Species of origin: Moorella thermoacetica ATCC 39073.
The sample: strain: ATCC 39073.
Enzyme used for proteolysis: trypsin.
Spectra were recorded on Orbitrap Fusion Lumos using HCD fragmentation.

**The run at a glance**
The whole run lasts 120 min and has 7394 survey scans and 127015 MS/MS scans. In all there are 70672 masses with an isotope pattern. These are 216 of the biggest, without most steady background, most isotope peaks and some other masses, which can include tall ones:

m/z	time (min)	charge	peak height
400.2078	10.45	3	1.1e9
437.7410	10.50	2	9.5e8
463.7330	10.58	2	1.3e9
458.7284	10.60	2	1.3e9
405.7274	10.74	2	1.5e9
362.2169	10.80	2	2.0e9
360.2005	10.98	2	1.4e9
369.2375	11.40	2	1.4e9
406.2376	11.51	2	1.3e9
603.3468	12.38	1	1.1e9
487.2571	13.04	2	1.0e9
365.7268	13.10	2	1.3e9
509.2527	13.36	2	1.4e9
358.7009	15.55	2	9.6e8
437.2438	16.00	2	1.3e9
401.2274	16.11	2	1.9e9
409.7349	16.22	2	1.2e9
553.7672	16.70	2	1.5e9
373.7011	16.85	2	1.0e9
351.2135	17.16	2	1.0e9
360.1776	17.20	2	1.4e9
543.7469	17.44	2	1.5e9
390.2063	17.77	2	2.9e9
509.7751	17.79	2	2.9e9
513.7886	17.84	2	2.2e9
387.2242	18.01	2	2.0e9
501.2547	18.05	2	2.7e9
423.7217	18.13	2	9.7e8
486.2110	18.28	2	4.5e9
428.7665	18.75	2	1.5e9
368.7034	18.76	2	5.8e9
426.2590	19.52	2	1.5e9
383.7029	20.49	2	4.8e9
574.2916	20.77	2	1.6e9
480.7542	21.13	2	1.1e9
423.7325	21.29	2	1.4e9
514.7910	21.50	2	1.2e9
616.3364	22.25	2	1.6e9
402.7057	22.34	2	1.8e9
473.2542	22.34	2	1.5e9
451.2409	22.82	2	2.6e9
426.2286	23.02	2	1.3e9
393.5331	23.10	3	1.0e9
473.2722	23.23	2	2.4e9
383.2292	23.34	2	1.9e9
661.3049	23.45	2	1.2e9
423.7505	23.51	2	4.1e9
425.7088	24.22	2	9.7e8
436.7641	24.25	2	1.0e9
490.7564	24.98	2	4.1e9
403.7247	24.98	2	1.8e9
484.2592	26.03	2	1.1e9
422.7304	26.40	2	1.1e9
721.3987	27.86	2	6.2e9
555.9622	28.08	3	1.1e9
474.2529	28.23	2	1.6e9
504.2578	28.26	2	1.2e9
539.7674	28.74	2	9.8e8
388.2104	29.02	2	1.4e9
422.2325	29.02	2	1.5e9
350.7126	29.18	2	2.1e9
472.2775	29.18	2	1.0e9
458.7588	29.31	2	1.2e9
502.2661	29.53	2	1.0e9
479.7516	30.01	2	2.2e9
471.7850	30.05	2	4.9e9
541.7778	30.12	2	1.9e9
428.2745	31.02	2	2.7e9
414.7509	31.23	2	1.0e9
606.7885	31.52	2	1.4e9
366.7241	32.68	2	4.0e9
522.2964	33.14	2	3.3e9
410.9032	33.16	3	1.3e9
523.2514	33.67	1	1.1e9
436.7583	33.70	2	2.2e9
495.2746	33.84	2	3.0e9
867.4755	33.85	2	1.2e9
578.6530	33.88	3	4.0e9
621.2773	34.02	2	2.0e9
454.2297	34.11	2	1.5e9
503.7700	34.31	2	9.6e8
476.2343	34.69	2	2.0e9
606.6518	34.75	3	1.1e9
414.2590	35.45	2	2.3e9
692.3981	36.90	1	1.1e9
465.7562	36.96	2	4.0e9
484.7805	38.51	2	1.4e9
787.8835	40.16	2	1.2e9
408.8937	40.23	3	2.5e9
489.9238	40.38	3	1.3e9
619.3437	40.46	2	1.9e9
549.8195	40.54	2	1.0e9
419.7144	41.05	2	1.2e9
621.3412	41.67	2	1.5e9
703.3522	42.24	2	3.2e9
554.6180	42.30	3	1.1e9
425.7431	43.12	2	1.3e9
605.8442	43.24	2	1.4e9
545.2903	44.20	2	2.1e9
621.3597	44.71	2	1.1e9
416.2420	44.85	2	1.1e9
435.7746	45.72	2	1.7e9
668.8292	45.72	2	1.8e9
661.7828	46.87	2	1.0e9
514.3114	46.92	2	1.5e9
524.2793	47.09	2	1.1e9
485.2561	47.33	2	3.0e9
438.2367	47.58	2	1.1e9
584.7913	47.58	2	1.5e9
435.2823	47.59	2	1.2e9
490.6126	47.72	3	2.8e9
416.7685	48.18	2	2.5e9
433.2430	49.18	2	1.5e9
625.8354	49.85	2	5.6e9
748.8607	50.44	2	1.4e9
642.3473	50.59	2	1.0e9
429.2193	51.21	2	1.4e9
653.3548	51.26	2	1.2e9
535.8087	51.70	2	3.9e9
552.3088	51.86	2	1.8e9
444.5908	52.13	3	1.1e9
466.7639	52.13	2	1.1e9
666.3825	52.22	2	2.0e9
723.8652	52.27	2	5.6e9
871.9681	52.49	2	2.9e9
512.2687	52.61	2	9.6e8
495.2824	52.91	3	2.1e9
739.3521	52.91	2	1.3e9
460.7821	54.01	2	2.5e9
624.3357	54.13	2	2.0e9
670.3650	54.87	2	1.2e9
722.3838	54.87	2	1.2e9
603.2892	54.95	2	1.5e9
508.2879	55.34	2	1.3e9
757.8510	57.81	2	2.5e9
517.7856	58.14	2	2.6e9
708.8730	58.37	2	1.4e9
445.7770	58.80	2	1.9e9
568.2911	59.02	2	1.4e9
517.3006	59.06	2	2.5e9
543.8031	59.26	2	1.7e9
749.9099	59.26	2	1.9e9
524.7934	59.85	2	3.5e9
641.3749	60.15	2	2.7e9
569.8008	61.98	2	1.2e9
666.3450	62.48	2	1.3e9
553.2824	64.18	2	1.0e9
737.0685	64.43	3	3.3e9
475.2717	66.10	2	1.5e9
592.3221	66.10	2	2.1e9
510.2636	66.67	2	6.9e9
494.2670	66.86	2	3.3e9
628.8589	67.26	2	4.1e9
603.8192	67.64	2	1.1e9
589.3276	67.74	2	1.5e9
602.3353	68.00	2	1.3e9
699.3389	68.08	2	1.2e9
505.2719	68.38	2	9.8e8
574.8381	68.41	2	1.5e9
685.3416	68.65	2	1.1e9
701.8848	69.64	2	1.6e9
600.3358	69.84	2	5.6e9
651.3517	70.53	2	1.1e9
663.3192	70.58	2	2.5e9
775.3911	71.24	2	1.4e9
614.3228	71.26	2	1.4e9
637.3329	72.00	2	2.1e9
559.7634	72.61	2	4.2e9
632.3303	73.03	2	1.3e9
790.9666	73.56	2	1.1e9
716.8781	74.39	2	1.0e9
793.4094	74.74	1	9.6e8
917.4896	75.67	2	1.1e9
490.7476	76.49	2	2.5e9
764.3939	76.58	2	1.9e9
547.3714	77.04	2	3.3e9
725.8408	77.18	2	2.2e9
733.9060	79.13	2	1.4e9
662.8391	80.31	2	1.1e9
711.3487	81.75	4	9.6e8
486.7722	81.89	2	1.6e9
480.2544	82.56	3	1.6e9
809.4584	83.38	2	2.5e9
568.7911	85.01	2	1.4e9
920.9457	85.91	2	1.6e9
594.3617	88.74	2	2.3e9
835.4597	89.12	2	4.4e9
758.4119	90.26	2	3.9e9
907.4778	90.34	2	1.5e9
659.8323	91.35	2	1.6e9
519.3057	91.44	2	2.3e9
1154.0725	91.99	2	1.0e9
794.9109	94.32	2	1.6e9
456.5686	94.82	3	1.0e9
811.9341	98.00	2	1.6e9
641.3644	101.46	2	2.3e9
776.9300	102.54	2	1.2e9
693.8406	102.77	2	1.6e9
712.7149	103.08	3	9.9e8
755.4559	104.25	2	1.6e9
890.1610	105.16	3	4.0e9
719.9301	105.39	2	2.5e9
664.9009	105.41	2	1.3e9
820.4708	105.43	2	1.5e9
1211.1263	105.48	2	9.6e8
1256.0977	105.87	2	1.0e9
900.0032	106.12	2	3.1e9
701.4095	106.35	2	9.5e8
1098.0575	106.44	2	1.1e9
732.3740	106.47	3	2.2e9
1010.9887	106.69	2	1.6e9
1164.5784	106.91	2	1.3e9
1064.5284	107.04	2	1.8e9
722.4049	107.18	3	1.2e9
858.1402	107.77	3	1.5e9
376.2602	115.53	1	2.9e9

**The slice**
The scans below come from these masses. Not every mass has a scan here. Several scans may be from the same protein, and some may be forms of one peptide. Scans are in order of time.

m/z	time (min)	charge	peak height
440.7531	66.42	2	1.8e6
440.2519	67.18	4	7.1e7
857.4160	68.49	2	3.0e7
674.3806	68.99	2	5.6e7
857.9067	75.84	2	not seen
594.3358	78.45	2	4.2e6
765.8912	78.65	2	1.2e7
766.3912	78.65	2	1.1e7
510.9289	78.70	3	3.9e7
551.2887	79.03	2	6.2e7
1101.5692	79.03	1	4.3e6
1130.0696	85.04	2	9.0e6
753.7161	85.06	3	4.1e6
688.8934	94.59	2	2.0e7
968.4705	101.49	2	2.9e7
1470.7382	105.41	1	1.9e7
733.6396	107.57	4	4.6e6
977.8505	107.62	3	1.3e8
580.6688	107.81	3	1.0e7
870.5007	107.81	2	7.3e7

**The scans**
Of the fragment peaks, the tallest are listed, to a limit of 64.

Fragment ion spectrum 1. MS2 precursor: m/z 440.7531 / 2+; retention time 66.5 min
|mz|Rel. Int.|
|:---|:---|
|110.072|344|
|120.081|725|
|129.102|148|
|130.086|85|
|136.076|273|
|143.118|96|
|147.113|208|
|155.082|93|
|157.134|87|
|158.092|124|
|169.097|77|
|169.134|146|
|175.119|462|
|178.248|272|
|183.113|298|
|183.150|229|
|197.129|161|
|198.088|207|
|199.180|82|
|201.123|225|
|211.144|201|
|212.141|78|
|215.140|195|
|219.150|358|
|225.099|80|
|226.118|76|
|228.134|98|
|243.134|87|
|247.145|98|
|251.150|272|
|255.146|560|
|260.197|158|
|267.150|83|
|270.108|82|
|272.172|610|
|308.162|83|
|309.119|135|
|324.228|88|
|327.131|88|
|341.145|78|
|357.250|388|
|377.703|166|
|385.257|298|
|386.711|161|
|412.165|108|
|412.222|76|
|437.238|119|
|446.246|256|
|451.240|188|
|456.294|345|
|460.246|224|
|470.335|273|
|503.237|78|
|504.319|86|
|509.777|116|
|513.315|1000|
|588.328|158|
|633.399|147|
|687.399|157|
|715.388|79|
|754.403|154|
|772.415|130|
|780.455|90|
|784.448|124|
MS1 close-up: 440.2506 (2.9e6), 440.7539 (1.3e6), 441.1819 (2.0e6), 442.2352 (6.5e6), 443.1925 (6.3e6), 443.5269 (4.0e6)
Peak assignments: 147.113 -> y1+ +K | 260.197 -> y2+ +I | 357.250 -> y3+ +P | 504.319 -> y4+ +F | 129.102 -> y1-H2O+ | 130.086 -> y1-NH3+ | 715.388 -> b6-H2O+ | 201.123 -> a2+ | 120.081 -> Imm-F
Peptide call: EVFFPIK as its M+1 isotope
Probability: 75%
From: 4Fe-4S ferredoxin, iron-sulfur binding protein (Moth_1170, Q2RJA5), if the peptide is right

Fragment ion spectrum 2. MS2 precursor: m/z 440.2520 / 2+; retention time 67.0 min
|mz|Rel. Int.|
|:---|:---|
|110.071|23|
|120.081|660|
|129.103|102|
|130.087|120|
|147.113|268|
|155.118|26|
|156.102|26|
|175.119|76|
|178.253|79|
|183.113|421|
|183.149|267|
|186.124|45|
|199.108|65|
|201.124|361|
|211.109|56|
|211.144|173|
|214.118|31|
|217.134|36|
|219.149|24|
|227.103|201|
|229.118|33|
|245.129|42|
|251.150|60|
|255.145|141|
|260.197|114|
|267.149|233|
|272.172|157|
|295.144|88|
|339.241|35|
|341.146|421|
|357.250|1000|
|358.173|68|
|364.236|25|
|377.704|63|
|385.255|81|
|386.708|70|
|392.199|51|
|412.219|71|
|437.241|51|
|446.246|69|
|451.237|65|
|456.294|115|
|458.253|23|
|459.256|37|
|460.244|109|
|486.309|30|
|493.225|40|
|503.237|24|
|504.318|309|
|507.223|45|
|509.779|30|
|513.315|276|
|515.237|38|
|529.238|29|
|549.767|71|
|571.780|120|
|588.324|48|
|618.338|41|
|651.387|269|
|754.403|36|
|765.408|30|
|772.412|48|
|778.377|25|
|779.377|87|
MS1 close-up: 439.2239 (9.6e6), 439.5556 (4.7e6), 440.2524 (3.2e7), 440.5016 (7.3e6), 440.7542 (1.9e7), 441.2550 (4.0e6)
Peak assignments: 147.113 -> y1+ +K | 260.197 -> y2+ +I | 357.250 -> y3+ +P | 504.318 -> y4+ +F | 651.387 -> y5+ +F | 229.118 -> b2+ +EV | 129.103 -> y1-H2O+ | 130.087 -> y1-NH3+ | 339.241 -> y3-H2O+ | 486.309 -> y4-H2O+ | 211.109 -> b2-H2O+ | 358.173 -> b3-H2O+ | 201.124 -> a2+ | 183.149 -> internal-PI-CO | 211.144 -> internal-PI | 217.134 -> internal-FP-CO | 245.129 -> internal-FP | 267.149 -> internal-FF-CO | 295.144 -> internal-FF | 392.199 -> internal-FFP | 120.081 -> Imm-F
Peptide call: EVFFPIK
Probability: 90%
From: 4Fe-4S ferredoxin, iron-sulfur binding protein (Moth_1170, Q2RJA5)
Likely co-fragmented peptide: LHIHSPSFVNLGALPR (4+, m/z 440.25): 175.119 -> y1+ | 251.150 -> b2+ | 272.172 -> y2+ | 364.236 -> b3+ | 385.255 -> y3+ | 456.294 -> y4+ | 513.315 -> y5+ | 588.324 -> b5+ | 772.412 -> b7+

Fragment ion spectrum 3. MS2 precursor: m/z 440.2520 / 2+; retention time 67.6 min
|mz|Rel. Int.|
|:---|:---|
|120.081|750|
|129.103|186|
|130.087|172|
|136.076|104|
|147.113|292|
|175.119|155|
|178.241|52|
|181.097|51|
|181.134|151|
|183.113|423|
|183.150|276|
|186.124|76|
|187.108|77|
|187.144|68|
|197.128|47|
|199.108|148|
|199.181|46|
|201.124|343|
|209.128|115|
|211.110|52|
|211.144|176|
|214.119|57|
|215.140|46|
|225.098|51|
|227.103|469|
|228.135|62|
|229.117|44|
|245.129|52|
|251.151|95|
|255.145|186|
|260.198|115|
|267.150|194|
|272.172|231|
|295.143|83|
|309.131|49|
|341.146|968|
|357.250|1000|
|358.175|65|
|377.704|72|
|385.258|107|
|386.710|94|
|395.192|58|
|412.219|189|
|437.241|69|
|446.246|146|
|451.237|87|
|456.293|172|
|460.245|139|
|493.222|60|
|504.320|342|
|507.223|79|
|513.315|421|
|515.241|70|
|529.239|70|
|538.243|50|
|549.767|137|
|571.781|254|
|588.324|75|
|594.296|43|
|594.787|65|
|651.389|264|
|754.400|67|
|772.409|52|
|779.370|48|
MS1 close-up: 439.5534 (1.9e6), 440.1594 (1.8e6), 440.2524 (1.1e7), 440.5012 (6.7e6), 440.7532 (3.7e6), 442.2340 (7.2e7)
Same precursor as scan 2. The peaks in common include that scan's b2+, y1+, y2+, y3+, y4+ and y5+.
Peak assignments: 147.113 -> y1+ +K | 260.198 -> y2+ +I | 357.250 -> y3+ +P | 504.320 -> y4+ +F | 651.389 -> y5+ +F | 229.117 -> b2+ +EV | 129.103 -> y1-H2O+ | 130.087 -> y1-NH3+ | 211.110 -> b2-H2O+ | 358.175 -> b3-H2O+ | 201.124 -> a2+ | 120.081 -> Imm-F
Peptide call: EVFFPIK
Probability: 90%
From: 4Fe-4S ferredoxin, iron-sulfur binding protein (Moth_1170, Q2RJA5)
Likely co-fragmented peptide: LHIHSPSFVNLGALPR (4+, m/z 440.25): 175.119 -> y1+ | 251.151 -> b2+ | 272.172 -> y2+ | 385.258 -> y3+ | 456.293 -> y4+ | 513.315 -> y5+ | 588.324 -> b5+ | 772.409 -> b7+

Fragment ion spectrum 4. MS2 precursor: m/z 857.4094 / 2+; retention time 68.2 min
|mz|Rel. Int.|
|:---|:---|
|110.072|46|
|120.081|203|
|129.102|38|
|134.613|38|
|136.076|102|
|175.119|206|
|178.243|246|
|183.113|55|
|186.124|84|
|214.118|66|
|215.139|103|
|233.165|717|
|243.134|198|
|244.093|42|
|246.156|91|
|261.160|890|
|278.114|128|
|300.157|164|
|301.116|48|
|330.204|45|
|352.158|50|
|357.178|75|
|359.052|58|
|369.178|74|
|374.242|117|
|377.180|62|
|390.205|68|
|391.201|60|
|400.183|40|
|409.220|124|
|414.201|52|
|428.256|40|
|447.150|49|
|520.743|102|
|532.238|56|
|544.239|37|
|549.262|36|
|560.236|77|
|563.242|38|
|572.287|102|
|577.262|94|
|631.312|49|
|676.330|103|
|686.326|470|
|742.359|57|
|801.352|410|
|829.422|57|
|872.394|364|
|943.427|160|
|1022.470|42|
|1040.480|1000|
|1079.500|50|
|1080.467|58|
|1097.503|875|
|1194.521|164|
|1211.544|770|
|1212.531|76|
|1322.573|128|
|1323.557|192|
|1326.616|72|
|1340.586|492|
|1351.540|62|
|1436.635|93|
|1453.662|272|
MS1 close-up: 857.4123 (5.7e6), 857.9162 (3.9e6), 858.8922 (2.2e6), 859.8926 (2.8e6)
Peak assignments: 175.119 -> y1+ +R | 246.156 -> y2+ +A | 409.220 -> y3+ +Y | 572.287 -> y4+ +Y | 686.326 -> y5+ +N | 801.352 -> y6+ +D | 872.394 -> y7+ +A | 943.427 -> y8+ +A | 1040.480 -> y9+ +P | 520.743 -> y9++ | 1097.503 -> y10+ +G | 1211.544 -> y11+ +N | 1340.586 -> y12+ +E | 1453.662 -> y13+ +L | 261.160 -> b2+ +IF | 374.242 -> b3+ +L | 1022.470 -> y9-H2O+ | 1079.500 -> y10-H2O+ | 1080.467 -> y10-NH3+ | 1194.521 -> y11-NH3+ | 1322.573 -> y12-H2O+ | 1323.557 -> y12-NH3+ | 1436.635 -> y13-NH3+ | 233.165 -> a2+ | 215.139 -> internal-LE-CO | 243.134 -> internal-LE | 244.093 -> internal-EN | 278.114 -> internal-NY | 301.116 -> internal-ENG | 357.178 -> internal-LEN | 390.205 -> internal-FLE | 414.201 -> internal-LENG | 120.081 -> Imm-F | 136.076 -> Imm-Y
Peptide call: IFLENGPAADNYYAR
Probability: 90%
From: 4Fe-4S ferredoxin, iron-sulfur binding protein (Moth_1170, Q2RJA5)

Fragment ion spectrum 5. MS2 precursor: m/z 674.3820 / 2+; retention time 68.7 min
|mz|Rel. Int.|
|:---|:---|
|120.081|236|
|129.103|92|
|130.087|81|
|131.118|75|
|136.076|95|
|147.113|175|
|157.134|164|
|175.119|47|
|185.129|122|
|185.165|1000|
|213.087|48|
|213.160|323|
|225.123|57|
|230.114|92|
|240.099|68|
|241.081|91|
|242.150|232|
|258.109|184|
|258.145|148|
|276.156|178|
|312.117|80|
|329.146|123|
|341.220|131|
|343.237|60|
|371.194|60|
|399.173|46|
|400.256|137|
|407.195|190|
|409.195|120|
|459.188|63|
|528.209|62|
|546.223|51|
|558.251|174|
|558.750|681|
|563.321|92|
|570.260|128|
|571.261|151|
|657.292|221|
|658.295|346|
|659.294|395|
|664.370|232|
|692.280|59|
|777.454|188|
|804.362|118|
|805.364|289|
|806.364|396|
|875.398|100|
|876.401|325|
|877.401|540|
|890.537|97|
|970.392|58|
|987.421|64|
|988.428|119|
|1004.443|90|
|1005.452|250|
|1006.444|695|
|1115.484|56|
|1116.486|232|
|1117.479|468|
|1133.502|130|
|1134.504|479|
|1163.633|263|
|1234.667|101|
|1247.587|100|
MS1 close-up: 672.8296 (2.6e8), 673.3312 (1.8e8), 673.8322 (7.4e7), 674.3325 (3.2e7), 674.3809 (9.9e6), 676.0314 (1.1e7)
Peak assignments: 147.113 -> y1+ +K | 343.237 -> y3+ +PV | 400.256 -> y4+ +G | 563.321 -> y5+ +Y | 664.370 -> y6+ +T | 777.454 -> y7+ +I | 890.537 -> y8+ +L | 1163.633 -> y11+ +GTD | 1234.667 -> y12+ +A | 185.129 -> b2+ +LA | 242.150 -> b3+ +G | 129.103 -> y1-H2O+ | 130.087 -> y1-NH3+ | 157.134 -> a2+ | 136.076 -> Imm-Y
Peptide call: LAGTDLITYGPVK
Probability: 99%
From: 4Fe-4S ferredoxin, iron-sulfur binding protein (Moth_1170, Q2RJA5)
Likely co-fragmented peptide: VLQEAFSYMEK (2+, m/z 672.83): 213.160 -> b2+ | 276.156 -> y2+ | 341.220 -> b3+ | 407.195 -> y3+ | 570.260 -> y4+ | 657.292 -> y5+ | 804.362 -> y6+ | 875.398 -> y7+ | 1004.443 -> y8+

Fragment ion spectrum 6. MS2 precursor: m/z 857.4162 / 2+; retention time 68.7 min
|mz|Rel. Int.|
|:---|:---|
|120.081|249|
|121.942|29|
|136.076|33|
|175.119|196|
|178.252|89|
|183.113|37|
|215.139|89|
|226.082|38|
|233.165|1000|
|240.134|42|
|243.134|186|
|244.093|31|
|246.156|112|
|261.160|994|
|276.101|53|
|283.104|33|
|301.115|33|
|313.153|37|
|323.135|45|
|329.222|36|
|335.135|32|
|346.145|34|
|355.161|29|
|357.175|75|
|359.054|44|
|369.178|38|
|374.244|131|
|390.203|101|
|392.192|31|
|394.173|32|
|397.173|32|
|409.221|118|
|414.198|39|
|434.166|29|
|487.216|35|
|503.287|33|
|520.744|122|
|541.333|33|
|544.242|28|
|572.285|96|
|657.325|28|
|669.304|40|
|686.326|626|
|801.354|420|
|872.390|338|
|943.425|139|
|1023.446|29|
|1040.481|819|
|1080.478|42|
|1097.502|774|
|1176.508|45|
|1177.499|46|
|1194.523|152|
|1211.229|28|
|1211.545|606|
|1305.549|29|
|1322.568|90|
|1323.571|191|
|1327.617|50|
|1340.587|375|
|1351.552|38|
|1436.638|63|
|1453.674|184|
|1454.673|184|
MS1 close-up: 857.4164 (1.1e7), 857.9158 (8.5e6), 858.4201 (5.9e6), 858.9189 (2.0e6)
The same precursor as scan 4 and at about the same time. Recurring here: that scan's y7+, y8+, y9+, y9++, y10+, y11+, y12+ and y13+.
Peak assignments: 175.119 -> y1+ +R | 246.156 -> y2+ +A | 409.221 -> y3+ +Y | 572.285 -> y4+ +Y | 686.326 -> y5+ +N | 801.354 -> y6+ +D | 872.390 -> y7+ +A | 943.425 -> y8+ +A | 1040.481 -> y9+ +P | 520.744 -> y9++ | 1097.502 -> y10+ +G | 1211.545 -> y11+ +N | 1340.587 -> y12+ +E | 1453.674 -> y13+ +L | 261.160 -> b2+ +IF | 374.244 -> b3+ +L | 503.287 -> b4+ +E | 392.192 -> y3-NH3+ | 669.304 -> y5-NH3+ | 1023.446 -> y9-NH3+ | 1080.478 -> y10-NH3+ | 1194.523 -> y11-NH3+ | 1322.568 -> y12-H2O+ | 1323.571 -> y12-NH3+ | 1436.638 -> y13-NH3+ | 657.325 -> b6-NH3+ | 233.165 -> a2+ | 215.139 -> internal-LE-CO | 226.082 -> internal-EN-H2O | 240.134 -> internal-PAA | 243.134 -> internal-LE | 244.093 -> internal-EN | 283.104 -> internal-ENG-H2O | 301.115 -> internal-ENG | 355.161 -> internal-PAAD | 357.175 -> internal-LEN | 390.203 -> internal-FLE | 414.198 -> internal-LENG | 120.081 -> Imm-F | 136.076 -> Imm-Y | 1454.673 -> y13+ isotope
Peptide call: IFLENGPAADNYYAR
Probability: 99%
From: 4Fe-4S ferredoxin, iron-sulfur binding protein (Moth_1170, Q2RJA5)

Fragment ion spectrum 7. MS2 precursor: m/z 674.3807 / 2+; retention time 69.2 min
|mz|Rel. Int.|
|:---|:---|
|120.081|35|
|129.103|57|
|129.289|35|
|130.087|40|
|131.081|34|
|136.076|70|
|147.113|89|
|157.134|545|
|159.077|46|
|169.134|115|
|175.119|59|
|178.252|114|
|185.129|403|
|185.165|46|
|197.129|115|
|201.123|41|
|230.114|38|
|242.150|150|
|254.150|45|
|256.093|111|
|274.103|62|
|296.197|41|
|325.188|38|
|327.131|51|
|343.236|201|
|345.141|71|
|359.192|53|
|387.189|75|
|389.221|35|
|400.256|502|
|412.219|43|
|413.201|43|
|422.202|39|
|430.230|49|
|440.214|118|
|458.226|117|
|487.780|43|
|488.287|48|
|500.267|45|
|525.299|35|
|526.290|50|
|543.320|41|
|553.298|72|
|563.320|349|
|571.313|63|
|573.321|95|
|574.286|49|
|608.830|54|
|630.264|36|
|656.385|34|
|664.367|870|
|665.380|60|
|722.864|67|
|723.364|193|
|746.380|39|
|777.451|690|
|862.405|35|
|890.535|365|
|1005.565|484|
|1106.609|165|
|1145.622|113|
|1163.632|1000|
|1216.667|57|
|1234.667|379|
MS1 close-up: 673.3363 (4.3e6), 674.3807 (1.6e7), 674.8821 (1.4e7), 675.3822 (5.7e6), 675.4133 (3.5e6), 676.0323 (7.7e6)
The same precursor as scan 5. The peaks in common include scan 5's y3+, y4+, y5+, y6+, y7+, y8+, y11+ and y12+.
Peak assignments: 147.113 -> y1+ +K | 343.236 -> y3+ +PV | 400.256 -> y4+ +G | 563.320 -> y5+ +Y | 664.367 -> y6+ +T | 777.451 -> y7+ +I | 890.535 -> y8+ +L | 1005.565 -> y9+ +D | 1106.609 -> y10+ +T | 1163.632 -> y11+ +G | 1234.667 -> y12+ +A | 185.129 -> b2+ +LA | 242.150 -> b3+ +G | 458.226 -> b5+ +TD | 571.313 -> b6+ +L | 129.103 -> y1-H2O+ | 130.087 -> y1-NH3+ | 1145.622 -> y11-H2O+ | 1216.667 -> y12-H2O+ | 608.830 -> y12-H2O++ | 325.188 -> b4-H2O+ | 440.214 -> b5-H2O+ | 553.298 -> b6-H2O+ | 157.134 -> a2+ | 430.230 -> a5+ | 665.380 -> prec-H2O++ | 131.081 -> internal-GT-CO | 159.077 -> internal-GT | 169.134 -> internal-PV-CO | 197.129 -> internal-PV | 230.114 -> internal-AGT | 254.150 -> internal-GPV | 256.093 -> internal-GTD-H2O | 274.103 -> internal-GTD | 345.141 -> internal-AGTD | 387.189 -> internal-GTDL | 136.076 -> Imm-Y
Peptide call: LAGTDLITYGPVK
Probability: 99%
From: 4Fe-4S ferredoxin, iron-sulfur binding protein (Moth_1170, Q2RJA5)

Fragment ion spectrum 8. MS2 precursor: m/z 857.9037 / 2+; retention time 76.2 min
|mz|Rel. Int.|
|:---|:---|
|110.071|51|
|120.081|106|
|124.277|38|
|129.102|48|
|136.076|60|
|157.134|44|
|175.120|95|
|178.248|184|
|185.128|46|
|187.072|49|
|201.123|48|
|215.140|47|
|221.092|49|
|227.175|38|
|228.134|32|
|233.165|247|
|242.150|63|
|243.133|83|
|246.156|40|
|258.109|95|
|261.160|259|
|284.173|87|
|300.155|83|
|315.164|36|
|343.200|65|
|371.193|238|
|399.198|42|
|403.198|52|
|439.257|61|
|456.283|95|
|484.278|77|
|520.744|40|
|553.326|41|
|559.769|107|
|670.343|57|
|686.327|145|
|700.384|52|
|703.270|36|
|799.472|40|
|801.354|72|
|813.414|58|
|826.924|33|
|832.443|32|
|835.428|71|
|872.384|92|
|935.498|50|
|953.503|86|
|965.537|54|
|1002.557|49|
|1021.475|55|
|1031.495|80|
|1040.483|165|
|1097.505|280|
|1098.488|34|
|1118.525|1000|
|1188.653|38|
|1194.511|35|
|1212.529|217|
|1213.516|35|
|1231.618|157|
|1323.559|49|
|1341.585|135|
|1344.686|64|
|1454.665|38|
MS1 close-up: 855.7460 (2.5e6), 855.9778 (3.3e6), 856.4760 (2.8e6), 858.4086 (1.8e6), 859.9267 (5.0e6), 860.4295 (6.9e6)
Relative to scan 6, the neutral mass is about 0.97 Da heavier. The peaks in common include scan 6's y1+, y2+, y5+, y6+, y7+, y9+, y9++ and y10+. Shifted by that mass: that scan's y11+ to 1212.529, y12+ to 1341.585, y13+ to 1454.665.
Peak assignments: 175.120 -> y1+ +R | 246.156 -> y2+ +A | 686.327 -> y5+ +NYY | 801.354 -> y6+ +D | 872.384 -> y7+ +A | 1040.483 -> y9+ +PA | 520.744 -> y9++ | 1097.505 -> y10+ +G | 1212.529 -> y11+ +N[Deamidated] | 1341.585 -> y12+ +E | 1454.665 -> y13+ +L | 261.160 -> b2+ +IF | 1194.511 -> y11-H2O+ | 1323.559 -> y12-H2O+ | 233.165 -> a2+ | 258.109 -> internal-AAD | 120.081 -> Imm-F | 136.076 -> Imm-Y
Peptide call: IFLEN[Deamidated]GPAADNYYAR
Probability: 99%
From: 4Fe-4S ferredoxin, iron-sulfur binding protein (Moth_1170, Q2RJA5)

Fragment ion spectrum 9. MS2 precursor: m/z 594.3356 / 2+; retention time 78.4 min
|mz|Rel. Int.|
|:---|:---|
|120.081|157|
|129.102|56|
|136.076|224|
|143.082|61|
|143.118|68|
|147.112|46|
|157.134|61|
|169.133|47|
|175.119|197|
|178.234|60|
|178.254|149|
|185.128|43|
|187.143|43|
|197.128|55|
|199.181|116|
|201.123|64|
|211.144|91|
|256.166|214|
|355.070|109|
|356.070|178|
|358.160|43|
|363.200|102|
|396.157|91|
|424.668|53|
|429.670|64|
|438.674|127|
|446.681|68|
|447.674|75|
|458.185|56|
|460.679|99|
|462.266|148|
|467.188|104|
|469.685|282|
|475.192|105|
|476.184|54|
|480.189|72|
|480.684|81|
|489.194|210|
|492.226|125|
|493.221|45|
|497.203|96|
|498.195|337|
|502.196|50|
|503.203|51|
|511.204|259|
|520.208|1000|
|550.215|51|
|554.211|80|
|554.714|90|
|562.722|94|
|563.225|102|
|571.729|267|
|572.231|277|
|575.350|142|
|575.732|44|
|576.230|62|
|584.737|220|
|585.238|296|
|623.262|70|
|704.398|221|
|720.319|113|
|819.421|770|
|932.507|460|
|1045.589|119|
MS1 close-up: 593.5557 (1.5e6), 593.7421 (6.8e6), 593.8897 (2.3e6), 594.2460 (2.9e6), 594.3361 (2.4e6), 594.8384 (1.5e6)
Peak assignments: 175.119 -> y1+ +R | 363.200 -> y3+ +TS | 462.266 -> y4+ +V | 575.350 -> y5+ +L | 704.398 -> y6+ +E | 819.421 -> y7+ +D | 932.507 -> y8+ +L | 1045.589 -> y9+ +L | 143.082 -> b2+ +AA | 256.166 -> b3+ +L | 358.160 -> internal-LDE
Peptide call: AALLDELVTSR
Probability: 99%
From: 4Fe-4S ferredoxin, iron-sulfur binding protein (Moth_1170, Q2RJA5)

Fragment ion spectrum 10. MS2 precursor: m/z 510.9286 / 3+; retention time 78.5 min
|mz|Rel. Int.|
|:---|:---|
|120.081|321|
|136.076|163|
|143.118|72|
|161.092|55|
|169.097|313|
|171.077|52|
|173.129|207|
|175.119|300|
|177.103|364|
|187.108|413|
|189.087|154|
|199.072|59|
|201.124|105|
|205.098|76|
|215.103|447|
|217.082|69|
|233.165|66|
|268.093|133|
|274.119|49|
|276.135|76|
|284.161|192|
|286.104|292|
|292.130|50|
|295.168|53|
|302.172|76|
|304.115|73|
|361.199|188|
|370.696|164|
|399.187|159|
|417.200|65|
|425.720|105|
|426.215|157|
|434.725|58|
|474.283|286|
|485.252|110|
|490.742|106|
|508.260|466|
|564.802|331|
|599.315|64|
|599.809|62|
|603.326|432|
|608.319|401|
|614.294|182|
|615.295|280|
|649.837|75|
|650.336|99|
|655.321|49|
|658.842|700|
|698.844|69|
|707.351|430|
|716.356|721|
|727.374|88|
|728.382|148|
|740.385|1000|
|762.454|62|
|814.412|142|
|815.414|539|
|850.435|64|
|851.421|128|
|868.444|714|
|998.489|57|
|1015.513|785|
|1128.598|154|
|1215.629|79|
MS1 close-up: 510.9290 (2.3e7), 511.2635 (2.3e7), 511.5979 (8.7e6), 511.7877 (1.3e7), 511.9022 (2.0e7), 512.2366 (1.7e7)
Peak assignments: 175.119 -> y1+ +R | 361.199 -> y2+ +W | 474.283 -> y3+ +L | 603.326 -> y4+ +E | 740.385 -> y5+ +H | 370.696 -> y5++ | 868.444 -> y6+ +Q | 434.725 -> y6++ | 1015.513 -> y7+ +F | 508.260 -> y7++ | 1128.598 -> y8+ +L | 564.802 -> y8++ | 1215.629 -> y9+ +S | 608.319 -> y9++ | 658.842 -> y10++ +T | 716.356 -> y11++ +D | 215.103 -> b2+ +VD | 850.435 -> y6-H2O+ | 851.421 -> y6-NH3+ | 425.720 -> y6-H2O++ | 426.215 -> y6-NH3++ | 998.489 -> y7-NH3+ | 599.315 -> y9-H2O++ | 599.809 -> y9-NH3++ | 649.837 -> y10-H2O++ | 707.351 -> y11-H2O++ | 187.108 -> a2+ | 161.092 -> internal-TS-CO | 171.077 -> internal-TS-H2O | 173.129 -> internal-SL-CO | 189.087 -> internal-TS | 199.072 -> internal-DT-H2O | 201.124 -> internal-SL | 217.082 -> internal-DT | 276.135 -> internal-FQ | 284.161 -> internal-TSL-H2O | 286.104 -> internal-DTS-H2O | 302.172 -> internal-TSL | 304.115 -> internal-DTS | 417.200 -> internal-DTSL | 120.081 -> Imm-F | 650.336 -> y10-H2O++ isotope
Peptide call: VDTSLFQHELWR
Probability: 99%
From: 4Fe-4S ferredoxin, iron-sulfur binding protein (Moth_1170, Q2RJA5)
Likely co-fragmented peptide: GFSLEFYR (2+, m/z 509.75): 205.098 -> b2+ | 292.130 -> b3+ | 485.252 -> y3+ | 614.294 -> y4+ | 727.374 -> y5+ | 814.412 -> y6+

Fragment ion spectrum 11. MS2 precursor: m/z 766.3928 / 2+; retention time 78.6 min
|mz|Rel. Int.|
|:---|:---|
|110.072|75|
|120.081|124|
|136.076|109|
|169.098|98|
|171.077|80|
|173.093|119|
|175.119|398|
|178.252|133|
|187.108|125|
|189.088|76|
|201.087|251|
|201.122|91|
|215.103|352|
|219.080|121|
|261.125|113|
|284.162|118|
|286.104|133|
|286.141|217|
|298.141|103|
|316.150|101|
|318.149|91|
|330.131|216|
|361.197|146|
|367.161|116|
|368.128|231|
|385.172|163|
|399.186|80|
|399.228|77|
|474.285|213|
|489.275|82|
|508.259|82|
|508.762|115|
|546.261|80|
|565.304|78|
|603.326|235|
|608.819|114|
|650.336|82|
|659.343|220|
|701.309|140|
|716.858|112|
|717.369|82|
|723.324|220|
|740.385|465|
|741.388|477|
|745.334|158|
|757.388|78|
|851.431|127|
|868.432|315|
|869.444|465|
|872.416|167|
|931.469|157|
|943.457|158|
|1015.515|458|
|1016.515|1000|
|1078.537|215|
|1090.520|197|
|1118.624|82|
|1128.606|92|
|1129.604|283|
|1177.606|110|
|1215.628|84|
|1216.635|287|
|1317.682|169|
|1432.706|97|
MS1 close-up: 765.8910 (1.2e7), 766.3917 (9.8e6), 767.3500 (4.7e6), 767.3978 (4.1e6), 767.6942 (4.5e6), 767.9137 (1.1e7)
Peak assignments: 175.119 -> y1+ +R | 361.197 -> y2+ +W | 474.285 -> y3+ +L | 603.326 -> y4+ +E | 740.385 -> y5+ +H | 868.432 -> y6+ +Q | 1015.515 -> y7+ +F | 508.259 -> y7++ | 1128.606 -> y8+ +L | 1215.628 -> y9+ +S | 215.103 -> b2+ +VD | 316.150 -> b3+ +T | 650.336 -> y10-NH3++ | 298.141 -> b3-H2O+ | 385.172 -> b4-H2O+ | 187.108 -> a2+ | 110.072 -> Imm-H | 120.081 -> Imm-F | 508.762 -> y7++ isotope | 741.388 -> y5+ isotope | 1016.515 -> y7+ isotope | 1129.604 -> y8+ isotope | 1216.635 -> y9+ isotope
Peptide call: VDTSLFQHELWR as its M+1 isotope
Probability: 99%
From: 4Fe-4S ferredoxin, iron-sulfur binding protein (Moth_1170, Q2RJA5)

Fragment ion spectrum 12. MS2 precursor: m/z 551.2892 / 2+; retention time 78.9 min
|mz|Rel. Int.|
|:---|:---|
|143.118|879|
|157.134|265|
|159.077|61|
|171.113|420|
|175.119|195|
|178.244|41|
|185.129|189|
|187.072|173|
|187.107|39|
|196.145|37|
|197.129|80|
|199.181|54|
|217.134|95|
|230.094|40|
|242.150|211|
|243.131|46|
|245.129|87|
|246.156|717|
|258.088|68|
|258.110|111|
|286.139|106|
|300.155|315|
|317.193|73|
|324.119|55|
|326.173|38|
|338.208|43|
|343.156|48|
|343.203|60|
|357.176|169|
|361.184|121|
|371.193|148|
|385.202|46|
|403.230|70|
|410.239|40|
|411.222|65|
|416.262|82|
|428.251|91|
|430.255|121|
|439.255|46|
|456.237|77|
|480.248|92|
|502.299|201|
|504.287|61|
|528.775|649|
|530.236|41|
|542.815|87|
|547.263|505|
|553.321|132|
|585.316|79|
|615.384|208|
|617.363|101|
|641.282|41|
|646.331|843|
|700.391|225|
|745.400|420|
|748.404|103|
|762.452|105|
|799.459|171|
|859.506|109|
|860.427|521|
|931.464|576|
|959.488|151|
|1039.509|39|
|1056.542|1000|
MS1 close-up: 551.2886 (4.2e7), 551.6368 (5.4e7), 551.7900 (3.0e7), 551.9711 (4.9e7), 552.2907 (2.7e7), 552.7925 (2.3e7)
Peak assignments: 175.119 -> y1+ +R | 246.156 -> y2+ +A | 361.184 -> y3+ +D | 547.263 -> y4+ +W | 646.331 -> y5+ +V | 745.400 -> y6+ +V | 860.427 -> y7+ +D | 931.464 -> y8+ +A | 171.113 -> b2+ +GL | 242.150 -> b3+ +A | 357.176 -> b4+ +D | 530.236 -> y4-NH3+ | 143.118 -> a2+ | 159.077 -> internal-AD-CO | 187.072 -> internal-AD | 286.139 -> internal-ADV | 300.155 -> internal-LAD
Peptide call: GLADVVWDAR
Probability: 99%
From: 4Fe-4S ferredoxin, iron-sulfur binding protein (Moth_1170, Q2RJA5)
Likely co-fragmented peptide: IAGELLPC[Carbamidomethyl]VFHVAAR (3+, m/z 551.64): 185.129 -> b2+ | 317.193 -> y3+ | 371.193 -> b4+ | 416.262 -> y4+ | 553.321 -> y5+ | 700.391 -> y6+ | 799.459 -> y7+ | 959.488 -> y8+ | 1056.542 -> y9+

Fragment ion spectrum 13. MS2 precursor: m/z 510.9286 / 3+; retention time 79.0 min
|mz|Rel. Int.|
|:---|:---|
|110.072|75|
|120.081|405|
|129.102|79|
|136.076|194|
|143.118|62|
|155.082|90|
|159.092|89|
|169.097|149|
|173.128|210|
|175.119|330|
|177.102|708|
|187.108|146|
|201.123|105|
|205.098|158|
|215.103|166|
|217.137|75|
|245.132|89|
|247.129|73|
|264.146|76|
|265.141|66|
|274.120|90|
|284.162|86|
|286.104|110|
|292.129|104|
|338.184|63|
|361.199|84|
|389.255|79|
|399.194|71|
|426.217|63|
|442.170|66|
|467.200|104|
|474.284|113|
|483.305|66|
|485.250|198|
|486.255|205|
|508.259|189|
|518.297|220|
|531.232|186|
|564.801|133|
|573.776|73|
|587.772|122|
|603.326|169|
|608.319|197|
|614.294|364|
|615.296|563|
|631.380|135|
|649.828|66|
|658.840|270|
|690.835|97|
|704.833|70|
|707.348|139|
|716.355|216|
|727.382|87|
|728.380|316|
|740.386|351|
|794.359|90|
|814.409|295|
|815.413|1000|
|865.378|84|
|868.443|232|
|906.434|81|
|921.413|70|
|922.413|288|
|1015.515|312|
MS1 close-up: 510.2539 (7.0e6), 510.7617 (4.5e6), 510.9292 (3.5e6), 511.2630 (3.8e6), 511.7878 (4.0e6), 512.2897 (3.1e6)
The same precursor as scan 10. The peaks in common include that scan's y5+, y6+, y7+, y7++, y8++, y9++, y10++ and y11++.
Peak assignments: 175.119 -> y1+ +R | 361.199 -> y2+ +W | 474.284 -> y3+ +L | 603.326 -> y4+ +E | 740.386 -> y5+ +H | 868.443 -> y6+ +Q | 1015.515 -> y7+ +F | 508.259 -> y7++ | 564.801 -> y8++ +L | 608.319 -> y9++ +S | 658.840 -> y10++ +T | 716.355 -> y11++ +D | 215.103 -> b2+ +VD | 426.217 -> y6-NH3++ | 707.348 -> y11-H2O++ | 187.108 -> a2+ | 110.072 -> Imm-H | 120.081 -> Imm-F | 159.092 -> Imm-W
Peptide call: VDTSLFQHELWR
Probability: 99%
From: 4Fe-4S ferredoxin, iron-sulfur binding protein (Moth_1170, Q2RJA5)
Likely co-fragmented peptide: GFSLEFYR (2+, m/z 509.75): 205.098 -> b2+ | 292.129 -> b3+ | 338.184 -> y2+ | 485.250 -> y3+ | 614.294 -> y4+ | 727.382 -> y5+ | 814.409 -> y6+

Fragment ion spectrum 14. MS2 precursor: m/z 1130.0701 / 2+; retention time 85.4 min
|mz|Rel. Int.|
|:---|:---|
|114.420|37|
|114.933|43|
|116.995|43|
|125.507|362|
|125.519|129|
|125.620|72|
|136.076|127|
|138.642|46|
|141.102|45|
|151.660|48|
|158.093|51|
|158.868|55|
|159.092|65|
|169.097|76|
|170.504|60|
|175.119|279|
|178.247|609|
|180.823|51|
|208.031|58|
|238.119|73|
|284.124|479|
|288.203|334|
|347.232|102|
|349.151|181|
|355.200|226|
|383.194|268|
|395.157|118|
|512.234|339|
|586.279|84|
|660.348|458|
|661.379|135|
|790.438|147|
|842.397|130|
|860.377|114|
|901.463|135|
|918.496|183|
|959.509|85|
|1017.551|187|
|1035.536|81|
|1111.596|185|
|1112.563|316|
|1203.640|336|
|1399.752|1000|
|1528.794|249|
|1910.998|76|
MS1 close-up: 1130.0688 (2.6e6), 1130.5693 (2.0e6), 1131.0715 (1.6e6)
Peak assignments: 347.232 -> y3+ +TVK | 661.379 -> y6+ +NSL | 790.438 -> y7+ +E | 918.496 -> y8+ +Q | 1017.551 -> y9+ +V | 1203.640 -> y10+ +W | 1399.752 -> y12+ +PV | 1528.794 -> y13+ +E | 1910.998 -> y17+ | 349.151 -> b3+ +YGQ | 860.377 -> b8+ | 901.463 -> y8-NH3+ | 284.124 -> internal-PAD | 383.194 -> internal-PADV | 512.234 -> internal-PADVE | 136.076 -> Imm-Y | 159.092 -> Imm-W
Peptide call: YGQPADVEPVWVQENSLTVK
Probability: 90%
From: 4Fe-4S ferredoxin, iron-sulfur binding protein (Moth_1170, Q2RJA5)

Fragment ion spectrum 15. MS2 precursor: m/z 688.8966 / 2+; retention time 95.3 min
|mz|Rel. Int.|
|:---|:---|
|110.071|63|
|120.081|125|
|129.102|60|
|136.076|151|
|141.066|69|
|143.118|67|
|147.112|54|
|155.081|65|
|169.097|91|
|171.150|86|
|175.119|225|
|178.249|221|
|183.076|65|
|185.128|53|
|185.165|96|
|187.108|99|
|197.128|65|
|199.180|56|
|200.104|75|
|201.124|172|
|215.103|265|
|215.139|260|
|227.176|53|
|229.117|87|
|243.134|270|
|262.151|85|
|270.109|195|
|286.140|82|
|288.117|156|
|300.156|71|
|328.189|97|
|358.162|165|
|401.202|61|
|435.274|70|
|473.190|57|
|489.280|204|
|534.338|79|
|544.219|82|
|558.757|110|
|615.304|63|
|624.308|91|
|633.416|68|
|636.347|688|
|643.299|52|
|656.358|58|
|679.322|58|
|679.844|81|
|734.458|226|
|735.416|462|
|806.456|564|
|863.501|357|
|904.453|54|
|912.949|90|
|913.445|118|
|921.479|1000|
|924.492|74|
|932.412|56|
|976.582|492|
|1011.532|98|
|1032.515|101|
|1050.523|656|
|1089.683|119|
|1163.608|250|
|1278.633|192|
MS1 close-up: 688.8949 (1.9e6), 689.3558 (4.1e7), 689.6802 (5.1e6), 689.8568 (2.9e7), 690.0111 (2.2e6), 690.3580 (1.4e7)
Peak assignments: 175.119 -> y1+ +R | 435.274 -> y3+ +FI | 534.338 -> y4+ +V | 633.416 -> y5+ +V | 734.458 -> y6+ +T | 863.501 -> y7+ +E | 976.582 -> y8+ +L | 1089.683 -> y9+ +I | 288.117 -> b3+ +ASE | 401.202 -> b4+ +I | 141.066 -> b2-H2O+ | 270.109 -> b3-H2O+ | 924.492 -> b9-H2O+ | 120.081 -> Imm-F
Peptide call: ASEILETVVFIR
Probability: 50%
Runners-up: ASEILETVVFLR (50%)
These differ only by I and L, which have the same mass.
From: 4Fe-4S ferredoxin, iron-sulfur binding protein (Moth_1170, Q2RJA5)
Likely co-fragmented peptide: VDLEDAVFNISR (2+, m/z 689.35): 215.103 -> b2+ | 262.151 -> y2+ | 328.189 -> b3+ | 489.280 -> y4+ | 636.347 -> y5+ | 643.299 -> b6+ | 735.416 -> y6+ | 806.456 -> y7+ | 921.479 -> y8+ | 1050.523 -> y9+ | 1163.608 -> y10+ | 1278.633 -> y11+

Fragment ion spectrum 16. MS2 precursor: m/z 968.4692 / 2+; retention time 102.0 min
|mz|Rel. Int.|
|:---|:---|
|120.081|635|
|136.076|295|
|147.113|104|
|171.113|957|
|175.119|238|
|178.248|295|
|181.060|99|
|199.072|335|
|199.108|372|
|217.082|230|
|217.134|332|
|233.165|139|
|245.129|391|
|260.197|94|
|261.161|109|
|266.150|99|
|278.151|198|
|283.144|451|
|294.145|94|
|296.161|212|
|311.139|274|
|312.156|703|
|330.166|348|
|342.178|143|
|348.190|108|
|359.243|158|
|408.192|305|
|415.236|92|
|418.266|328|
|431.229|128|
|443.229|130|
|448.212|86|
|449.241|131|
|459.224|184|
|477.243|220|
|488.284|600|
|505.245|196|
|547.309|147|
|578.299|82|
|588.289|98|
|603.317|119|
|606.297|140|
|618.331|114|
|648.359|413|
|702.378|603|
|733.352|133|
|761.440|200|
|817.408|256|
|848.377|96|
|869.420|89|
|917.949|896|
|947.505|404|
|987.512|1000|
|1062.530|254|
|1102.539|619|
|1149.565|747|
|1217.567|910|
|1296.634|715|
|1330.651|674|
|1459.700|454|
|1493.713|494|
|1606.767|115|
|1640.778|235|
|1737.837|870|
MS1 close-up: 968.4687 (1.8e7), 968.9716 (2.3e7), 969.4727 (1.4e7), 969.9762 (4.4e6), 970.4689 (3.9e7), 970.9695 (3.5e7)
Peak assignments: 147.113 -> y1+ +K | 260.197 -> y2+ +L | 418.266 -> y4+ +SA | 547.309 -> y5+ +E | 648.359 -> y6+ +T | 761.440 -> y7+ +I | 947.505 -> y9+ +GE | 1062.530 -> y10+ +D | 1149.565 -> y11+ +S | 1296.634 -> y12+ +F | 1459.700 -> y13+ +Y | 1606.767 -> y14+ +F | 217.082 -> b2+ +ES | 330.166 -> b3+ +L | 199.072 -> b2-H2O+ | 312.156 -> b3-H2O+ | 459.224 -> b4-H2O+ | 348.190 -> internal-SLF | 120.081 -> Imm-F | 136.076 -> Imm-Y
Peptide call: ESLFYFSDGEITESALK
Probability: 99%
From: 4Fe-4S ferredoxin, iron-sulfur binding protein (Moth_1170, Q2RJA5)
Likely co-fragmented peptide: TPPFYIDDGIDVDEALR (2+, m/z 968.47): 175.119 -> y1+ | 199.108 -> b2+ | 296.161 -> b3+ | 359.243 -> y3+ | 443.229 -> b4+ | 488.284 -> y4+ | 606.297 -> b5+ | 702.378 -> y6+ | 817.408 -> y7+ | 987.512 -> y9+ | 1102.539 -> y10+ | 1217.567 -> y11+ | 1330.651 -> y12+ | 1493.713 -> y13+ | 1640.778 -> y14+ | 1737.837 -> y15+

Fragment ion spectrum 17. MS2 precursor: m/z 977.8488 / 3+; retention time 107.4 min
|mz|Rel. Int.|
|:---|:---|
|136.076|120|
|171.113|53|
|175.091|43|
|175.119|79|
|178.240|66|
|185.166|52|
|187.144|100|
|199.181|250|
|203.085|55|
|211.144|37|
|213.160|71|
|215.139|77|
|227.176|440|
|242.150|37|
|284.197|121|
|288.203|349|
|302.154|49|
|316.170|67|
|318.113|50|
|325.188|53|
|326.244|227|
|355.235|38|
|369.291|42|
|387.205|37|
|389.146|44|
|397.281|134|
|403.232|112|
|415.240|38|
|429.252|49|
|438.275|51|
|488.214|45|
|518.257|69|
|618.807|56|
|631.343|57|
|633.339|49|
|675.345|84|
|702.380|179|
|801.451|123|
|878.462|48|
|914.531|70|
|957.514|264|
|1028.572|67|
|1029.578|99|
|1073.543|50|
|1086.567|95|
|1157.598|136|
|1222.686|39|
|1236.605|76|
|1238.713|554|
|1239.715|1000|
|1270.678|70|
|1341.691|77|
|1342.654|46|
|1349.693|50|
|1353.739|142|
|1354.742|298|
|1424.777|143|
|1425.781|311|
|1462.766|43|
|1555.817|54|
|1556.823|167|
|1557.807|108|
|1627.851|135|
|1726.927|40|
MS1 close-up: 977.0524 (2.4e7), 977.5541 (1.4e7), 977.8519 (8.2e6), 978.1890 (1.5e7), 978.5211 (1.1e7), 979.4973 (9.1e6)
Peak assignments: 175.119 -> y1+ +R | 957.514 -> y8+ | 1086.567 -> y9+ +E | 1157.598 -> y10+ +A | 1270.678 -> y11+ +L | 1073.543 -> b10+ | 1236.605 -> b11+ +Y | 618.807 -> b11++ | 1349.693 -> b12+ +L | 675.345 -> b12++ | 1462.766 -> b13+ +L | 136.076 -> Imm-Y
Peptide call: QAALRPEGSYYLLQALAEPWLSLGER
Probability: 90%
From: 4Fe-4S ferredoxin, iron-sulfur binding protein (Moth_1170, Q2RJA5)

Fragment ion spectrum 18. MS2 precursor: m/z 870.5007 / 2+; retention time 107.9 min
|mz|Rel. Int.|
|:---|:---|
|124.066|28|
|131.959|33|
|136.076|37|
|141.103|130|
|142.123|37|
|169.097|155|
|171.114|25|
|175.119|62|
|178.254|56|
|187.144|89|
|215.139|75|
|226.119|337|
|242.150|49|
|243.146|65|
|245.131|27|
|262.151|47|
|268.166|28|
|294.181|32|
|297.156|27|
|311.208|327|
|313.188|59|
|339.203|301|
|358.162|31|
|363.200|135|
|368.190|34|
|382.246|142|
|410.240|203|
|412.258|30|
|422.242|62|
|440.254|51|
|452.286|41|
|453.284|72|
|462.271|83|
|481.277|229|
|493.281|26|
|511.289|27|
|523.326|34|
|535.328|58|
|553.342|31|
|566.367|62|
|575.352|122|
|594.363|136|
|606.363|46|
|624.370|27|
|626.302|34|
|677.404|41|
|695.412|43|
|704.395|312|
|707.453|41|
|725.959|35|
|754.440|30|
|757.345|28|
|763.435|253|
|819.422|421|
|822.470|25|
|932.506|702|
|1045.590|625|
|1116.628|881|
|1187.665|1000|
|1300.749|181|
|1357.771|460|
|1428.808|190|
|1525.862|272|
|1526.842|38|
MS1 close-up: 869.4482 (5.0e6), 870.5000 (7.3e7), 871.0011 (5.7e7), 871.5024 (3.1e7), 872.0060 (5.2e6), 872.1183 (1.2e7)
Relative to scan 9, this peptide measures about 552.33 Da heavier. The peaks in common include that scan's y1+, y3+, y4+, y5+, y6+, y7+, y8+ and y9+. Moved by the same mass: that scan's b2+ to 695.412 (b8+ here).
Peak assignments: 175.119 -> y1+ +R | 262.151 -> y2+ +S | 363.200 -> y3+ +T | 462.271 -> y4+ +V | 575.352 -> y5+ +L | 704.395 -> y6+ +E | 819.422 -> y7+ +D | 932.506 -> y8+ +L | 1045.590 -> y9+ +L | 1116.628 -> y10+ +A | 1187.665 -> y11+ +A | 1300.749 -> y12+ +L | 1357.771 -> y13+ +G | 1428.808 -> y14+ +A | 1525.862 -> y15+ +P | 763.435 -> y15++ | 215.139 -> b2+ +LT | 440.254 -> b5+ +PAG | 624.370 -> b7+ +LA | 695.412 -> b8+ +A | 294.181 -> b3-H2O+ | 422.242 -> b5-H2O+ | 535.328 -> b6-H2O+ | 606.363 -> b7-H2O+ | 677.404 -> b8-H2O+ | 187.144 -> a2+ | 412.258 -> a5+ | 141.103 -> internal-PA-CO | 169.097 -> internal-PA | 171.114 -> internal-GL | 226.119 -> internal-PAG | 242.150 -> internal-AGL | 313.188 -> internal-AGLA | 339.203 -> internal-PAGL | 358.162 -> internal-LDE | 410.240 -> internal-PAGLA | 481.277 -> internal-PAGLAA
Peptide call: LTPAGLAALLDELVTSR
Probability: 99%
From: 4Fe-4S ferredoxin, iron-sulfur binding protein (Moth_1170, Q2RJA5)

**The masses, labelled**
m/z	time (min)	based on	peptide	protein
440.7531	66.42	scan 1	EVFFPIK as its M+1 isotope (uncertain)	4Fe-4S ferredoxin, iron-sulfur binding protein (Q2RJA5), if the peptide is right
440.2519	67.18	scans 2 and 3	EVFFPIK	4Fe-4S ferredoxin, iron-sulfur binding protein (Q2RJA5)
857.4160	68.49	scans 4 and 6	IFLENGPAADNYYAR	4Fe-4S ferredoxin, iron-sulfur binding protein (Q2RJA5)
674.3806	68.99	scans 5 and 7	LAGTDLITYGPVK	4Fe-4S ferredoxin, iron-sulfur binding protein (Q2RJA5)
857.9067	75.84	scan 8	IFLEN[Deamidated]GPAADNYYAR	4Fe-4S ferredoxin, iron-sulfur binding protein (Q2RJA5)
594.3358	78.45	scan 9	AALLDELVTSR	4Fe-4S ferredoxin, iron-sulfur binding protein (Q2RJA5)
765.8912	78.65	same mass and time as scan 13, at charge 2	VDTSLFQHELWR	4Fe-4S ferredoxin, iron-sulfur binding protein (Q2RJA5)
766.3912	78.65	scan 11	VDTSLFQHELWR as its M+1 isotope	4Fe-4S ferredoxin, iron-sulfur binding protein (Q2RJA5)
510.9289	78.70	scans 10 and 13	VDTSLFQHELWR	4Fe-4S ferredoxin, iron-sulfur binding protein (Q2RJA5)
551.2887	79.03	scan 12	GLADVVWDAR	4Fe-4S ferredoxin, iron-sulfur binding protein (Q2RJA5)
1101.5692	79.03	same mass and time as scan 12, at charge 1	GLADVVWDAR	4Fe-4S ferredoxin, iron-sulfur binding protein (Q2RJA5)
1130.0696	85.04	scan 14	YGQPADVEPVWVQENSLTVK	4Fe-4S ferredoxin, iron-sulfur binding protein (Q2RJA5)
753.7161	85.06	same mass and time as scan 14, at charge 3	YGQPADVEPVWVQENSLTVK	4Fe-4S ferredoxin, iron-sulfur binding protein (Q2RJA5)
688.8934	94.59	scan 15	ASEILETVVFIR (I or L uncertain)	4Fe-4S ferredoxin, iron-sulfur binding protein (Q2RJA5)
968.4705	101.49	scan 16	ESLFYFSDGEITESALK	4Fe-4S ferredoxin, iron-sulfur binding protein (Q2RJA5)
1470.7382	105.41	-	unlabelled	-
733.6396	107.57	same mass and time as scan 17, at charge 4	QAALRPEGSYYLLQALAEPWLSLGER	4Fe-4S ferredoxin, iron-sulfur binding protein (Q2RJA5)
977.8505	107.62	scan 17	QAALRPEGSYYLLQALAEPWLSLGER	4Fe-4S ferredoxin, iron-sulfur binding protein (Q2RJA5)
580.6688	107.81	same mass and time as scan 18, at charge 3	LTPAGLAALLDELVTSR	4Fe-4S ferredoxin, iron-sulfur binding protein (Q2RJA5)
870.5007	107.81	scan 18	LTPAGLAALLDELVTSR	4Fe-4S ferredoxin, iron-sulfur binding protein (Q2RJA5)

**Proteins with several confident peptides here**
- Scans 2, 3, 4, 5, 6, 7, 8, 9, 10, 11, 12, 13, 14, 15, 16, 17 and 18: 11 peptides of 4Fe-4S ferredoxin, iron-sulfur binding protein (Moth_1170, Q2RJA5). These scans cover residues 5-21, 35-57, 64-99, 112-126, 159-204 and 209-220 of its 340 residues. Scan 1 may belong here too.